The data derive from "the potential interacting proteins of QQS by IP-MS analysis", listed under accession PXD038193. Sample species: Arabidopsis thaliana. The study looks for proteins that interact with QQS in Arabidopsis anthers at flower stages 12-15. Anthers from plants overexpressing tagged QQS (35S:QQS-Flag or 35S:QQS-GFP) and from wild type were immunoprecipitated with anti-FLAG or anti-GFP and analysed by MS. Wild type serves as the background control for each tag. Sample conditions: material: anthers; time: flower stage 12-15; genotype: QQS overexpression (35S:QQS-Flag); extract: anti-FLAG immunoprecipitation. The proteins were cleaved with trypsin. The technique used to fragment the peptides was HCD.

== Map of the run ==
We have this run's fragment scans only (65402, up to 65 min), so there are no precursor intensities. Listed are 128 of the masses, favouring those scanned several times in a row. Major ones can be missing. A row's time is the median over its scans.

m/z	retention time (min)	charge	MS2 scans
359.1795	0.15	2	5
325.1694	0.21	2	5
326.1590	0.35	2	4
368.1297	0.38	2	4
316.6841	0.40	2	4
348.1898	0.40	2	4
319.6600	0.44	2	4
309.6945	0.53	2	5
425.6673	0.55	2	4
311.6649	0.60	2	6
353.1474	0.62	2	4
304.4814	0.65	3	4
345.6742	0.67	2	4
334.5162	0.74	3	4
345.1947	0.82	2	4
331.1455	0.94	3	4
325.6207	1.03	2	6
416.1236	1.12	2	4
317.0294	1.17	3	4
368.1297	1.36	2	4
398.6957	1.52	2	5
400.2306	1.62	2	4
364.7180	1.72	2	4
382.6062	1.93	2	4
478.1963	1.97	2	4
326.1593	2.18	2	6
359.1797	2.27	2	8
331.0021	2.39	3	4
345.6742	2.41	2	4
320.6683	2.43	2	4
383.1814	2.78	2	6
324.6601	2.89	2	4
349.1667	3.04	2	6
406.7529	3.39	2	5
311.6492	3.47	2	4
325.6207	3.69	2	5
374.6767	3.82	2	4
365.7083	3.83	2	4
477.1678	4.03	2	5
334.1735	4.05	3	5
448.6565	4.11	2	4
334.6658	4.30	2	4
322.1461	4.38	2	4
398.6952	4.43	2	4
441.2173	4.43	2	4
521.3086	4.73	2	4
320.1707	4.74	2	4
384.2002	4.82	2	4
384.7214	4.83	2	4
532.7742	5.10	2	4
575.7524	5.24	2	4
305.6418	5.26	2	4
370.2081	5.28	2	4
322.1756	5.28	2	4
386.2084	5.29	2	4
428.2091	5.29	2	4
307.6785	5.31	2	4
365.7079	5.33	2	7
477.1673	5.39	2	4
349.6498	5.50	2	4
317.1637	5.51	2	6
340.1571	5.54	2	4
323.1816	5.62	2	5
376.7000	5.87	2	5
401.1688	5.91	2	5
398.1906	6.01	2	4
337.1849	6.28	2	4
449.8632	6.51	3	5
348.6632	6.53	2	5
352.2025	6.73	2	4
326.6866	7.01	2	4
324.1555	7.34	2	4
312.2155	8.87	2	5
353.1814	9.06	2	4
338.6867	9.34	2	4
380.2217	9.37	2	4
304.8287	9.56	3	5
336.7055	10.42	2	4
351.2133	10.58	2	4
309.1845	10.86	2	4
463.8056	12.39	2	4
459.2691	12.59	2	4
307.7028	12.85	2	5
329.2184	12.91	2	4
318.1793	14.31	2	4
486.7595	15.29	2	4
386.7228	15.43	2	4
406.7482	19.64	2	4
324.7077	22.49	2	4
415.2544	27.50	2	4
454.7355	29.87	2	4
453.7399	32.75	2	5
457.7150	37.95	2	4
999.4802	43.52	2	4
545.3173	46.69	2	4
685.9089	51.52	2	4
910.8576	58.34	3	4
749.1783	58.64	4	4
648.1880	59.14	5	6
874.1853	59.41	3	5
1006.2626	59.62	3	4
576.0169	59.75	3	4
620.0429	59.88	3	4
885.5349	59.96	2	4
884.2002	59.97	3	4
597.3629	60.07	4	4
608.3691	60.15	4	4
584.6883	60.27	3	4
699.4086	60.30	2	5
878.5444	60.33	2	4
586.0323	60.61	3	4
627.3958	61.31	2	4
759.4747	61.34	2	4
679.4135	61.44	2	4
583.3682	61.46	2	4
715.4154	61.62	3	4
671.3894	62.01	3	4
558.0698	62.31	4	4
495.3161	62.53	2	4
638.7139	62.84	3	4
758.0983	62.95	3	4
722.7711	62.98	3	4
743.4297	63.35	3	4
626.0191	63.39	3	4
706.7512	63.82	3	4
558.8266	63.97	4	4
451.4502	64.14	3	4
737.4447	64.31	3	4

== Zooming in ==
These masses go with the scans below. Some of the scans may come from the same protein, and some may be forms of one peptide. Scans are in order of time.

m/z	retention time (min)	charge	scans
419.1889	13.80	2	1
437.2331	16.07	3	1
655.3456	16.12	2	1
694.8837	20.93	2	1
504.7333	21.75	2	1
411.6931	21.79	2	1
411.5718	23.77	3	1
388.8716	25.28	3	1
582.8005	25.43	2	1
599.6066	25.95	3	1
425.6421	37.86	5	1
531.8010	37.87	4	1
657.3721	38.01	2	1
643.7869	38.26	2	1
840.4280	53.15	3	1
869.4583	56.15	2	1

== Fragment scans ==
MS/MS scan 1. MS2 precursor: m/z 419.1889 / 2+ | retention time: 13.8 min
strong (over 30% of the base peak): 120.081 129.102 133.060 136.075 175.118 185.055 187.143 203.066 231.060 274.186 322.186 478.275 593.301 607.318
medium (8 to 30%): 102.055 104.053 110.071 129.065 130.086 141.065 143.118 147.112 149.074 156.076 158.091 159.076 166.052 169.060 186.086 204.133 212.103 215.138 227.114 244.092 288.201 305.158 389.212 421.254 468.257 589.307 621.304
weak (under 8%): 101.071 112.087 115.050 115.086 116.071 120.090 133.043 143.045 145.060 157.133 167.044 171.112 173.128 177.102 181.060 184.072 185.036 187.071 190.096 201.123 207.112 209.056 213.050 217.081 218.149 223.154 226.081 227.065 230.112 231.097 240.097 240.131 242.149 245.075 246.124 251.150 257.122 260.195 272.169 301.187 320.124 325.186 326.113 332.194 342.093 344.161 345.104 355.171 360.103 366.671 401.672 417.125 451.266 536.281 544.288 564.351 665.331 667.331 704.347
Peak annotations:
y(1)+: 175.118
y(2)+: 322.186
y(3)+: 421.254
y(4)+: 478.275
y(5)+: 607.318
b(2)+: 231.060
b(3)+: 360.103
b(4)+: 417.125
y(1)-NH3+: 158.091
y(2)-NH3+: 305.158
y(5)-H2O+: 589.307
b(2)-H2O+: 213.050
b(3)-H2O+: 342.093
a(2)+: 203.066
imm E: 102.055
imm R-NH3: 112.087
imm F: 120.081
Putative peptide: DDEGVFR, probability 85%

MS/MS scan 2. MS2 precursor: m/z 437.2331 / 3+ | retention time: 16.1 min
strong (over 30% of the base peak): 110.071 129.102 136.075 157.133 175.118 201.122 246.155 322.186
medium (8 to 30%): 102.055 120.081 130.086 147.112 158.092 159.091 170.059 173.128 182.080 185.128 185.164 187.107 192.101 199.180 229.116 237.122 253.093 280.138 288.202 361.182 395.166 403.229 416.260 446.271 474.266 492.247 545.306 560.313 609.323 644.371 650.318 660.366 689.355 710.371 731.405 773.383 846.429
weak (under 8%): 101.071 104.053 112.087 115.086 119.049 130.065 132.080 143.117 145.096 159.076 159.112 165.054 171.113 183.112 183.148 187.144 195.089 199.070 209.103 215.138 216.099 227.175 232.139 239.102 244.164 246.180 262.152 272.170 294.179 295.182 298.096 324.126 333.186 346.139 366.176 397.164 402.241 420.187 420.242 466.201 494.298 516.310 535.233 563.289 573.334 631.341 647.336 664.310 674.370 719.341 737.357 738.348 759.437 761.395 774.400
Peak annotations:
y(1)+: 175.118
y(2)+: 246.155
y(3)+: 361.182
y(4)+: 474.266
y(5)+: 573.334
y(6)+: 660.366
y(7)+: 731.405
y(8)+: 846.429
y(9)++: 492.247
y(11)++: 563.289
b(2)+: 185.128
b(7)+: 650.318
b(8)+: 737.357
y(1)-NH3+: 158.092
b(8)-H2O+: 719.341
a(2)+: 157.133
internal AAH: 280.138
internal AAHD: 395.166
imm H: 110.071
imm R-NH3: 112.087
Putative peptide: AIAAHDASVIDAR, probability 99%

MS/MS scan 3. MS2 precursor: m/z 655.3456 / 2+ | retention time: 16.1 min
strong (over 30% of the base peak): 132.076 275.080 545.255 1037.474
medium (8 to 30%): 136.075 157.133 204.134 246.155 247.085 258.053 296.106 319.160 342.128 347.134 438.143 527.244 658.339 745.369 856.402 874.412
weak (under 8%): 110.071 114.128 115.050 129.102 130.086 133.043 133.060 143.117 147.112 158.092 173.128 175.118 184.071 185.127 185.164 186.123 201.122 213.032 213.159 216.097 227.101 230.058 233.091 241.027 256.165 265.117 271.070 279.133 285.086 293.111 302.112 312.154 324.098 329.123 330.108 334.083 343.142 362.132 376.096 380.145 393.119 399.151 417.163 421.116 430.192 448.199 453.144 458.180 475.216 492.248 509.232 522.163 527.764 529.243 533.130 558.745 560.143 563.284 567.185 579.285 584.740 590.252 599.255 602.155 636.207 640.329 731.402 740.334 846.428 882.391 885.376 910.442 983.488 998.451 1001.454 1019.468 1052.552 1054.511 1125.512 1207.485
Same neutral mass as scan 2, at another charge and at about the same time. Shared peaks include that scan's b(2)+, y(1)+, y(2)+, y(7)+, y(8)+, y(9)++ and y(11)++.
Peak annotations:
y(1)+: 175.118
y(2)+: 246.155
y(7)+: 731.402
y(8)+: 846.428
y(9)+: 983.488
y(9)++: 492.248
y(10)++: 527.764
y(11)++: 563.284
b(2)+: 185.127
b(3)+: 256.165
b(6)+: 579.285
y(1)-NH3+: 158.092
a(2)+: 157.133
imm H: 110.071
Putative peptide: AIAAHDASVIDAR, probability 90%
Apparently also in the isolation window: NC[Carbamidomethyl]YESLPEDGK (2+, m/z 656.28): y(1)+ 147.112, y(2)+ 204.134, b(2)+ 275.080, y(3)+ 319.160, b(3)+ 438.143, y(4)+ 448.199, y(5)+ 545.255, b(4)+ 567.185, y(6)+ 658.339, y(7)+ 745.369, y(8)+ 874.412, y(9)+ 1037.474

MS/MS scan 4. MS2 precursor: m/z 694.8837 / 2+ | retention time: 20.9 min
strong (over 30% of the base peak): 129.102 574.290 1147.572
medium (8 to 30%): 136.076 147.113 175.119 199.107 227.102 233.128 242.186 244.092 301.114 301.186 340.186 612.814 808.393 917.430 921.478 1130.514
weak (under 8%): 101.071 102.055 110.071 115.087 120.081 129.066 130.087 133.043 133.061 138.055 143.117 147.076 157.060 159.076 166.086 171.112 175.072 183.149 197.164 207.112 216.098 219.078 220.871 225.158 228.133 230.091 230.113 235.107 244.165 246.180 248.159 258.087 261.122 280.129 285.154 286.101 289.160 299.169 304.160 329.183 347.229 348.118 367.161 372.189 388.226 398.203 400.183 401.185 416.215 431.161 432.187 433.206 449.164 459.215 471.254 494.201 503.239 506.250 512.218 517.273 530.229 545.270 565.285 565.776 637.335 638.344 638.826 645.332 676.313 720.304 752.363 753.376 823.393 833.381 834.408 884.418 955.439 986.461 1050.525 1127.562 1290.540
Peak annotations:
y(1)+: 175.119
y(2)+: 289.160
y(3)+: 388.226
y(4)+: 517.273
y(5)+: 645.332
y(6)+: 808.393
y(7)+: 921.478
y(8)+: 1050.525
y(9)+: 1147.572
y(9)++: 574.290
y(10)++: 638.344
b(2)+: 242.186
y(9)-H2O++: 565.285
y(9)-NH3++: 565.776
b(2)-NH3+: 225.158
internal PEL: 340.186
imm Q: 101.071
imm E: 102.055
imm Y: 136.076
Putative peptide: LKPELYQEVNR, probability 99%

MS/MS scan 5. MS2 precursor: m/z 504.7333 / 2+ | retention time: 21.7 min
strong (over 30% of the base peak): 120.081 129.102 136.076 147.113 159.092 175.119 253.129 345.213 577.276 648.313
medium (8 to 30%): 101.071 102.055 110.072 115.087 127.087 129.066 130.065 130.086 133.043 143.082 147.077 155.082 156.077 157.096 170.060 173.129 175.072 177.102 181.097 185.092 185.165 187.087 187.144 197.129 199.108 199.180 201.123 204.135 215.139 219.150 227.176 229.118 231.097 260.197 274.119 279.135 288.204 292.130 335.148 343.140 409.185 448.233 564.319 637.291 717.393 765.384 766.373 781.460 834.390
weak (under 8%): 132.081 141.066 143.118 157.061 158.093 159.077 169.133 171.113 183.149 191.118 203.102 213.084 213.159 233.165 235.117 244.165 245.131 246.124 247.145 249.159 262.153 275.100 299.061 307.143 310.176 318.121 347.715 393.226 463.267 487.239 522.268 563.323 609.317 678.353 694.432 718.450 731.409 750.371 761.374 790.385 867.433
Peak annotations:
y(1)+: 175.119
y(2)+: 335.148
y(3)+: 448.233
y(4)+: 577.276
y(5)+: 648.313
y(6)+: 834.390
b(2)+: 175.072
y(1)-NH3+: 158.093
y(2)-NH3+: 318.121
y(6)-NH3++: 409.185
b(2)-H2O+: 157.061
b(3)-H2O+: 343.140
a(2)+: 147.077
imm E: 102.055
imm C(cam): 133.043
imm W: 159.092
Putative peptide: SSWAEIC[Carbamidomethyl]R, probability 99%

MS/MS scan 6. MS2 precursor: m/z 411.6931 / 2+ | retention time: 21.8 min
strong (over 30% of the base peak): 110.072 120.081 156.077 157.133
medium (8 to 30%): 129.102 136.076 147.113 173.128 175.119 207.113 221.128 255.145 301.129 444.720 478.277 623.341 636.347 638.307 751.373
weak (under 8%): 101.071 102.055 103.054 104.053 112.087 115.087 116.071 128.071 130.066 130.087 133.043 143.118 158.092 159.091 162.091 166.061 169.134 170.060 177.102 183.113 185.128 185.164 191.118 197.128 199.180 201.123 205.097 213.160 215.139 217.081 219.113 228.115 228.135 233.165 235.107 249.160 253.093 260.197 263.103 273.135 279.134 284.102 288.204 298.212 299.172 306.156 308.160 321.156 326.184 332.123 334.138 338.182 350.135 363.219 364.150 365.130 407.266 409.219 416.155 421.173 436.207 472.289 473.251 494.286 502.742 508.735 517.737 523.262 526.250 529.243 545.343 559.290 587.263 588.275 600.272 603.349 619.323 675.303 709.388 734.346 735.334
Peak annotations:
y(1)+: 156.077
y(2)+: 255.145
y(3)+: 326.184
y(4)+: 473.251
y(5)+: 588.275
y(6)+: 675.303
b(2)+: 235.107
b(3)+: 350.135
b(3)-H2O+: 332.123
a(2)+: 207.113
internal DFA: 334.138
internal SDFA: 421.173
imm H: 110.072
imm F: 120.081
Putative peptide: FSDFAVH, probability 80%

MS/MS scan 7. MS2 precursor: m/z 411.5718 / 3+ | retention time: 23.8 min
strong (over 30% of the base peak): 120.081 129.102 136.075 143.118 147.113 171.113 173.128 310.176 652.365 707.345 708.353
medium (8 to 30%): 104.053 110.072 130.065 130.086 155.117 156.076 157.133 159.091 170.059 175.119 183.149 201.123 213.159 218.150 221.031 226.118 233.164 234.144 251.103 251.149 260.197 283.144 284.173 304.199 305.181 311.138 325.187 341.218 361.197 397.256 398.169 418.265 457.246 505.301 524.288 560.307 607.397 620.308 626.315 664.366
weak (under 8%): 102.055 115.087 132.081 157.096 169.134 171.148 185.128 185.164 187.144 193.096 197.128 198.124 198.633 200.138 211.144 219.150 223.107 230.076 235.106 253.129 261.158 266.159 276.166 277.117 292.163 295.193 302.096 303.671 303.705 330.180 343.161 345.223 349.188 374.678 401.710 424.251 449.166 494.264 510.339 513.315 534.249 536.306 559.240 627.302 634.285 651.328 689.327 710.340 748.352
Peak annotations:
y(1)+: 147.113
y(2)+: 284.173
y(3)+: 397.256
y(4)+: 510.339
y(5)+: 607.397
y(5)++: 304.199
b(2)+: 226.118
b(3)+: 325.187
b(4)+: 424.251
b(6)+: 626.315
y(1)-H2O+: 129.102
y(1)-NH3+: 130.086
y(2)-H2O+: 266.159
b(5)-NH3+: 494.264
a(2)+: 198.124
imm H: 110.072
Putative peptide: PQVVSDPLLHK, probability 90%

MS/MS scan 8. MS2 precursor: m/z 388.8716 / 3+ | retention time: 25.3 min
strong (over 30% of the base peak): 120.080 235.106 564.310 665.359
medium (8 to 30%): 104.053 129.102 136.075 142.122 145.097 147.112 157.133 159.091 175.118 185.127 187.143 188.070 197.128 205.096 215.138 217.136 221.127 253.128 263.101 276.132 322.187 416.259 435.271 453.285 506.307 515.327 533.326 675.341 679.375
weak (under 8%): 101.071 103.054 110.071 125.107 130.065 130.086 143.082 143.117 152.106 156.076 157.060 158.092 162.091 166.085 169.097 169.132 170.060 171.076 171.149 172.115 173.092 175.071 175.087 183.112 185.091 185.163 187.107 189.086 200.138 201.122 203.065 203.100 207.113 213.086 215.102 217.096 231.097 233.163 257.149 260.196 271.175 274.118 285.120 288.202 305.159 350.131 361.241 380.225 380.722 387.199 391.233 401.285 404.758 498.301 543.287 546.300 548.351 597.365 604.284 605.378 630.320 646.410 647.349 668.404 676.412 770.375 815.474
Peak annotations:
y(1)+: 147.112
y(2)+: 260.196
y(3)+: 361.241
y(4)+: 498.301
y(5)+: 597.365
y(6)+: 668.404
y(7)+: 815.474
b(2)+: 235.106
b(3)+: 350.131
y(1)-H2O+: 129.102
y(1)-NH3+: 130.086
b(2)-H2O+: 217.096
a(2)+: 207.113
imm H: 110.071
imm F: 120.080
Putative peptide: FSDFAVHTIK, probability 99%

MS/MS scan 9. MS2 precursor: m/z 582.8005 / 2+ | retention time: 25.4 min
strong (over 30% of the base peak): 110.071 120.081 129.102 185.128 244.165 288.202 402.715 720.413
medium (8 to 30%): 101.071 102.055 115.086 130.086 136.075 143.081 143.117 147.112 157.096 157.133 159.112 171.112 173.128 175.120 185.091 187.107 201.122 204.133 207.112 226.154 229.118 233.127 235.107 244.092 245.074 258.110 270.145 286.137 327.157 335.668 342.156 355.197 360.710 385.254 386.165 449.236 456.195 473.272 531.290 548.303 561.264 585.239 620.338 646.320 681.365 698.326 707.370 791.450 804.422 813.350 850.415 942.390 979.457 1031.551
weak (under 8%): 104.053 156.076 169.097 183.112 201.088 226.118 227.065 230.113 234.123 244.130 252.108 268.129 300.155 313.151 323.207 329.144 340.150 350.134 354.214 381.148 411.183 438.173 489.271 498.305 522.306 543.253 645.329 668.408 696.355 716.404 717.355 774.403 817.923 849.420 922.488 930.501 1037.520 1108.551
Same neutral mass as scan 8, at another charge and at about the same time. Shared peaks include that scan's b(2)+, b(3)+, y(1)+, y(4)+ and y(6)+.
Peak annotations:
y(1)+: 147.112
y(4)+: 498.305
y(6)+: 668.408
y(8)+: 930.501
b(2)+: 235.107
b(3)+: 350.134
y(1)-H2O+: 129.102
y(1)-NH3+: 130.086
a(2)+: 207.112
imm H: 110.071
imm F: 120.081
Putative peptide: FSDFAVHTIK, probability 90%
Apparently also in the isolation window: AAQDIAAADMAPTHPIR (3+, m/z 583.63): b(2)+ 143.081, y(1)+ 175.120, y(2)+ 288.202, y(3)+ 385.254, b(4)+ 386.165, y(6)+ 720.413, y(7)+ 791.450, y(8)+ 922.488, y(9)+ 1037.520, y(10)+ 1108.551

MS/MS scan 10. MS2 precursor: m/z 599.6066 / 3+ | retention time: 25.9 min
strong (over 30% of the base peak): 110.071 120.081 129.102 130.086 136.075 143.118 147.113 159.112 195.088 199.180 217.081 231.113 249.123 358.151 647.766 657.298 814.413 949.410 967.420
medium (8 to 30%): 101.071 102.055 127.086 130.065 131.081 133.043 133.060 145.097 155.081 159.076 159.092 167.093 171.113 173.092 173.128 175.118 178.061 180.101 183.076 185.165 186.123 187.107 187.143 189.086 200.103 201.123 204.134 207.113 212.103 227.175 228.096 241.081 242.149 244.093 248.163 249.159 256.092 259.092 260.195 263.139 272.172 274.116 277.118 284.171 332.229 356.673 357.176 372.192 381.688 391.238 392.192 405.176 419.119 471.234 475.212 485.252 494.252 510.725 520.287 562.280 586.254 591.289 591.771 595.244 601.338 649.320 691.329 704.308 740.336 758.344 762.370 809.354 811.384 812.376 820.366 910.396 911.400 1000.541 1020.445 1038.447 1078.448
Peak annotations:
y(1)+: 147.113
y(3)+: 332.229
y(5)+: 562.280
y(6)+: 691.329
y(7)+: 820.366
y(8)+: 949.410
y(8)++: 475.212
y(9)+: 1078.448
y(11)++: 647.766
y(12)++: 704.308
b(2)+: 277.118
y(1)-H2O+: 129.102
y(1)-NH3+: 130.086
y(10)-H2O++: 595.244
b(3)-H2O+: 372.192
a(1)+: 102.055
a(2)+: 249.123
imm F: 120.081
Putative peptide: EFLLSEEEEEDDGKK, probability 99%

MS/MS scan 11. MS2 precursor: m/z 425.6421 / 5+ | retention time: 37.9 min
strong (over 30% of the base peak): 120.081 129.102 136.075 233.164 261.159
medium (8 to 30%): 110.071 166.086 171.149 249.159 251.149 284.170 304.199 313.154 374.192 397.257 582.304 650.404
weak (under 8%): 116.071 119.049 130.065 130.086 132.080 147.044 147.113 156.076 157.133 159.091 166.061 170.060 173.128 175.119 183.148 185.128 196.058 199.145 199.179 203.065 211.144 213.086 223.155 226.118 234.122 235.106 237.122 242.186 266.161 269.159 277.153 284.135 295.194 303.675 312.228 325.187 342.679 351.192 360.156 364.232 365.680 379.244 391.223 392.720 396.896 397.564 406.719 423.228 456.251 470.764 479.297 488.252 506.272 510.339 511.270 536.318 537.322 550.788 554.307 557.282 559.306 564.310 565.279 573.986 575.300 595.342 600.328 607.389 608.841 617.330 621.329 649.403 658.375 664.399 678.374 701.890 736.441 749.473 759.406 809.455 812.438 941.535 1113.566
Compared with scan 7, the neutral mass is about 891.48 Da heavier. The peaks in common include scan 7's y(1)+, y(2)+, y(3)+, y(4)+, y(5)+ and y(5)++.
Peak annotations:
y(1)+: 147.113
y(2)+: 284.170
y(3)+: 397.257
y(4)+: 510.339
y(5)+: 607.389
y(5)++: 304.199
y(7)+: 809.455
y(15)+++: 573.986
b(2)+: 277.153
b(5)+: 617.330
b(9)++: 559.306
b(10)++: 608.841
b(11)++: 658.375
b(12)++: 701.890
b(13)++: 759.406
y(1)-H2O+: 129.102
y(1)-NH3+: 130.086
y(2)-H2O+: 266.161
y(3)-H2O+: 379.244
b(6)-NH3++: 374.192
b(9)-NH3++: 550.788
b(10)-NH3++: 600.328
a(2)+: 249.159
internal PQV: 325.187
internal PDF: 360.156
internal LLH: 364.232
internal KPDF: 488.252
imm H: 110.071
imm F: 120.081
imm Y: 136.075
Putative peptide: YIKPDFKPQVVSDPLLHK, probability 99%

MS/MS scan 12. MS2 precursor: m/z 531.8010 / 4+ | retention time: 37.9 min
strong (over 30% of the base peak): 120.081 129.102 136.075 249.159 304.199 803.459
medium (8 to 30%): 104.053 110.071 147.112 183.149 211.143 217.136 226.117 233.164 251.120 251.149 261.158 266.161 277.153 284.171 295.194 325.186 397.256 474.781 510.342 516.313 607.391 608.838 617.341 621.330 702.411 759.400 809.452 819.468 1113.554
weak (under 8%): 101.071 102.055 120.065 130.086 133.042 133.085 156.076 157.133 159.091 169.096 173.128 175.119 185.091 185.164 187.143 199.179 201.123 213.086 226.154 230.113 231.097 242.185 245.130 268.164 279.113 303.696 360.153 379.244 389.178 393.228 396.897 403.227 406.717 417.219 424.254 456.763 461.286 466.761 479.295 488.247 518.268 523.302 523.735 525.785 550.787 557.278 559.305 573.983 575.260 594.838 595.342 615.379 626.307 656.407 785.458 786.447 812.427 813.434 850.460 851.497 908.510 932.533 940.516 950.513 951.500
Same neutral mass as scan 11, in a different charge state and at about the same time. Recurring here: that scan's y(1)+, y(2)+, y(3)+, y(4)+, y(5)+, y(5)++, y(7)+ and y(15)+++.
Peak annotations:
y(1)+: 147.112
y(2)+: 284.171
y(3)+: 397.256
y(4)+: 510.342
y(5)+: 607.391
y(5)++: 304.199
y(7)+: 809.452
y(8)+: 908.510
y(15)+++: 573.983
b(2)+: 277.153
b(9)++: 559.305
b(10)++: 608.838
b(13)++: 759.400
y(1)-H2O+: 129.102
y(1)-NH3+: 130.086
y(2)-H2O+: 266.161
y(3)-H2O+: 379.244
b(9)-NH3++: 550.787
a(2)+: 249.159
internal PQV: 325.186
internal PDF: 360.153
internal PQVV: 424.254
internal PLLH: 461.286
internal KPDF: 488.247
imm Q: 101.071
imm H: 110.071
imm F: 120.081
imm Y: 136.075
Putative peptide: YIKPDFKPQVVSDPLLHK, probability 99%

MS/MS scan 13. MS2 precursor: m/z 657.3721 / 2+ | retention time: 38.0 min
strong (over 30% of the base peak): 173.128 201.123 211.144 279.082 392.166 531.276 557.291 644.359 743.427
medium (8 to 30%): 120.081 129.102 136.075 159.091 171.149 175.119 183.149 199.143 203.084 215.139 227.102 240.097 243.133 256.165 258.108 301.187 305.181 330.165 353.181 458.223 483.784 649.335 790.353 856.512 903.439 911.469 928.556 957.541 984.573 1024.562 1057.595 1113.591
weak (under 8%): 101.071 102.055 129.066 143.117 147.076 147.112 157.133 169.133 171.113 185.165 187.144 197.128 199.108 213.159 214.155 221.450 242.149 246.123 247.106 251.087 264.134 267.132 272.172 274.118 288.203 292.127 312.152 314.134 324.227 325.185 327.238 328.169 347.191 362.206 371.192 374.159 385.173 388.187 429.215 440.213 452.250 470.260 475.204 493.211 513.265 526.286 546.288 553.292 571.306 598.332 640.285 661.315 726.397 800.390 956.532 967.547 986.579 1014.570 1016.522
Peak annotations:
y(1)+: 147.112
y(3)+: 305.181
y(5)+: 531.276
y(6)+: 644.359
y(7)+: 743.427
y(8)+: 856.512
y(9)+: 984.573
b(2)+: 201.123
b(3)+: 330.165
b(4)+: 458.223
b(5)+: 571.306
y(1)-H2O+: 129.102
y(5)-H2O+: 513.265
y(7)-NH3+: 726.397
y(9)-NH3+: 967.547
y(9)-H2O++: 483.784
b(3)-H2O+: 312.152
b(4)-H2O+: 440.213
b(5)-H2O+: 553.292
a(2)+: 173.128
internal PES: 314.134
internal LEQ-H2O: 353.181
internal LEQ: 371.192
internal PESA: 385.173
internal EQIV: 470.260
imm Q: 101.071
imm E: 102.055
Putative peptide: SLEQIVLPESAK, probability 99%

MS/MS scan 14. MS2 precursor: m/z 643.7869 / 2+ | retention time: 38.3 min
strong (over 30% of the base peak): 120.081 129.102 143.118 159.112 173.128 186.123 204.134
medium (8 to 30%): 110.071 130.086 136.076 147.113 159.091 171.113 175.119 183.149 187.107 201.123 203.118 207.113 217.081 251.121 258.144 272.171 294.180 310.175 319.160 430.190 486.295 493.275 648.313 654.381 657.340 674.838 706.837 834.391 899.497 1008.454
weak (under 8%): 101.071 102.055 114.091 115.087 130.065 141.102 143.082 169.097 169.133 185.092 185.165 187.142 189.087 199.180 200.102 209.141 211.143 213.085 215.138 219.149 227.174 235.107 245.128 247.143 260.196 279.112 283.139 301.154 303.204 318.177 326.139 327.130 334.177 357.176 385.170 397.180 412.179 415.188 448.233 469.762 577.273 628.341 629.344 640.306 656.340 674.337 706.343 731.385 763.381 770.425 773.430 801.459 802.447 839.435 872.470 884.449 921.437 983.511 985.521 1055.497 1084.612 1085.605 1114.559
Relative to scan 5, the neutral mass is about 278.11 Da heavier. The peaks in common include that scan's y(1)+, y(3)+, y(4)+, y(5)+ and y(6)+.
Peak annotations:
y(1)+: 175.119
y(3)+: 448.233
y(4)+: 577.273
y(5)+: 648.313
y(6)+: 834.391
y(8)+: 1008.454
b(2)+: 279.112
a(2)+: 251.121
imm E: 102.055
imm F: 120.081
imm W: 159.091
Putative peptide: FMSSWAEIC[Carbamidomethyl]R, probability 90%

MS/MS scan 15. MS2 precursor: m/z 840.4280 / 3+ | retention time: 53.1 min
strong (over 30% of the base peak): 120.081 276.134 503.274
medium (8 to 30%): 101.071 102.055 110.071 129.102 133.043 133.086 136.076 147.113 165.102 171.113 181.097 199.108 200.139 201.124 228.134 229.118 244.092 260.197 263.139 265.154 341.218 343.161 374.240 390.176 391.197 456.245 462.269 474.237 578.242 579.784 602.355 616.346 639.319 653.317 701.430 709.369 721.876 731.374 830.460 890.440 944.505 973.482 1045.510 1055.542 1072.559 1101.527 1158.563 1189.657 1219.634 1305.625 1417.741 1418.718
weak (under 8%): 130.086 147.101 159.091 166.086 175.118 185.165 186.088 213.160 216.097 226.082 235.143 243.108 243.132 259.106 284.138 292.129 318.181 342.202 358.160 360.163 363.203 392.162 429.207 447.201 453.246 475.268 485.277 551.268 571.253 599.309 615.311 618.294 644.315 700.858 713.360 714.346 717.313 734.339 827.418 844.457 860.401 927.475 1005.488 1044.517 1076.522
Peak annotations:
y(1)+: 147.113
y(2)+: 260.197
y(3)+: 374.240
y(5)+: 602.355
y(7)+: 830.460
y(8)+: 944.505
y(9)+: 1072.559
y(10)+: 1219.634
y(12)+: 1417.741
y(12)++: 709.369
b(2)+: 276.134
b(3)+: 390.176
b(5)+: 616.346
b(6)+: 731.374
b(7)+: 844.457
y(1)-H2O+: 129.102
y(1)-NH3+: 130.086
y(4)-H2O+: 485.277
y(8)-NH3+: 927.475
y(9)-NH3+: 1055.542
y(12)-NH3++: 700.858
b(2)-NH3+: 259.106
b(6)-H2O+: 713.360
b(6)-NH3+: 714.346
internal PT-CO: 171.113
internal PT-H2O: 181.097
internal PT: 199.108
internal NL-CO: 200.139
internal LD-CO: 201.124
internal NE-CO: 216.097
internal NE-H2O: 226.082
internal NL: 228.134
internal LD: 229.118
internal QN: 243.108
internal LE: 243.132
internal NE: 244.092
internal NLL: 341.218
internal LLD: 342.202
internal NEV: 343.161
internal DLE: 358.160
internal NLLD: 456.245
internal PTFQ: 474.237
imm Q: 101.071
imm E: 102.055
imm F: 120.081
Putative peptide: FQNLLDLEEPTFQNEVVENLK, probability 99%

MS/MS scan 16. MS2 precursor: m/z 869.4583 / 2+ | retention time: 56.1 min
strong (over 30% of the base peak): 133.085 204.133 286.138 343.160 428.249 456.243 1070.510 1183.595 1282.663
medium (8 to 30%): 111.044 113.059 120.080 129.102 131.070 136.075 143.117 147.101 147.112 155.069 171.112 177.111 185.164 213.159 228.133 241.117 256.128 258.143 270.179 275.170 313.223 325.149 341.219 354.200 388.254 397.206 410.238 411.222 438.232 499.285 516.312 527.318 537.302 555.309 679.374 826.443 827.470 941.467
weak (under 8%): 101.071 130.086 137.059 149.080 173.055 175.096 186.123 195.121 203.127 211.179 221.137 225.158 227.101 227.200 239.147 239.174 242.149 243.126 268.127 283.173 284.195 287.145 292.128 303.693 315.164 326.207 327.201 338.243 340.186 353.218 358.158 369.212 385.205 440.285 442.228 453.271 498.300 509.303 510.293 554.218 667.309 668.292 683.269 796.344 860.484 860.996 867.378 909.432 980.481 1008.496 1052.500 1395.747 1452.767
Peak annotations:
y(1)+: 147.112
y(2)+: 204.133
y(3)+: 275.170
y(4)+: 388.254
y(5)+: 516.312
y(6)+: 679.374
y(7)+: 826.443
y(8)+: 941.467
y(9)+: 1070.510
y(10)+: 1183.595
y(11)+: 1282.663
y(12)+: 1395.747
y(13)+: 1452.767
b(2)+: 173.055
b(3)+: 286.138
b(4)+: 343.160
b(5)+: 456.243
b(6)+: 555.309
y(1)-H2O+: 129.102
y(1)-NH3+: 130.086
y(2)-H2O+: 186.123
y(5)-NH3+: 499.285
y(9)-H2O+: 1052.500
b(3)-H2O+: 268.127
b(4)-H2O+: 325.149
b(5)-H2O+: 438.232
b(6)-H2O+: 537.302
a(3)+: 258.143
a(4)+: 315.164
a(5)+: 428.249
a(6)+: 527.318
internal GL-CO: 143.117
internal GL: 171.112
internal LV-CO: 185.164
internal LV: 213.159
internal GLG: 228.133
internal QL: 242.149
internal GLV: 270.179
internal LGL: 284.195
internal YQ: 292.128
internal GLGL: 341.219
internal LED: 358.158
internal DFYQ: 554.218
imm Q: 101.071
imm F: 120.080
imm Y: 136.075
Putative peptide: DGLGLVLEDFYQLAGK, probability 99%

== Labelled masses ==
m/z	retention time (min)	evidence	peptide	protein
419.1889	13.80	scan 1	DDEGVFR	DCR
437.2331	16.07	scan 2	AIAAHDASVIDAR	DCR
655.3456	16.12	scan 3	AIAAHDASVIDAR	DCR
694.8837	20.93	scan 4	LKPELYQEVNR	PYD3
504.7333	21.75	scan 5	SSWAEIC[Carbamidomethyl]R	DCR
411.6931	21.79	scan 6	FSDFAVH (uncertain)	DCR, if the peptide is right
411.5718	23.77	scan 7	PQVVSDPLLHK	PYD3
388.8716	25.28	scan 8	FSDFAVHTIK	DCR
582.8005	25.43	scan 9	FSDFAVHTIK	DCR
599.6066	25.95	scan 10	EFLLSEEEEEDDGKK	DCR
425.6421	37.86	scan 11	YIKPDFKPQVVSDPLLHK	PYD3
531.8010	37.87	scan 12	YIKPDFKPQVVSDPLLHK	PYD3
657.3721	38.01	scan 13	SLEQIVLPESAK	PYD3
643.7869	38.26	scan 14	FMSSWAEIC[Carbamidomethyl]R	DCR
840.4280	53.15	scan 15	FQNLLDLEEPTFQNEVVENLK	DCR
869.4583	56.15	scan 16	DGLGLVLEDFYQLAGK	DCR

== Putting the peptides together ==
- Scans 1, 2, 3, 5, 8, 9, 10, 14, 15 and 16: 8 peptides of BAHD acyltransferase DCR (DCR, Q9FF86). These scans cover residues 46-82, 86-92, 179-188, 245-254, 347-359 and 446-460 of its 484 residues. Scan 6 may belong here too.
- Scans 4, 7, 11, 12 and 13: 4 peptides of Beta-ureidopropionase (PYD3, Q8H183). These scans cover residues 31-41, 51-62 and 388-405 of its 408 residues.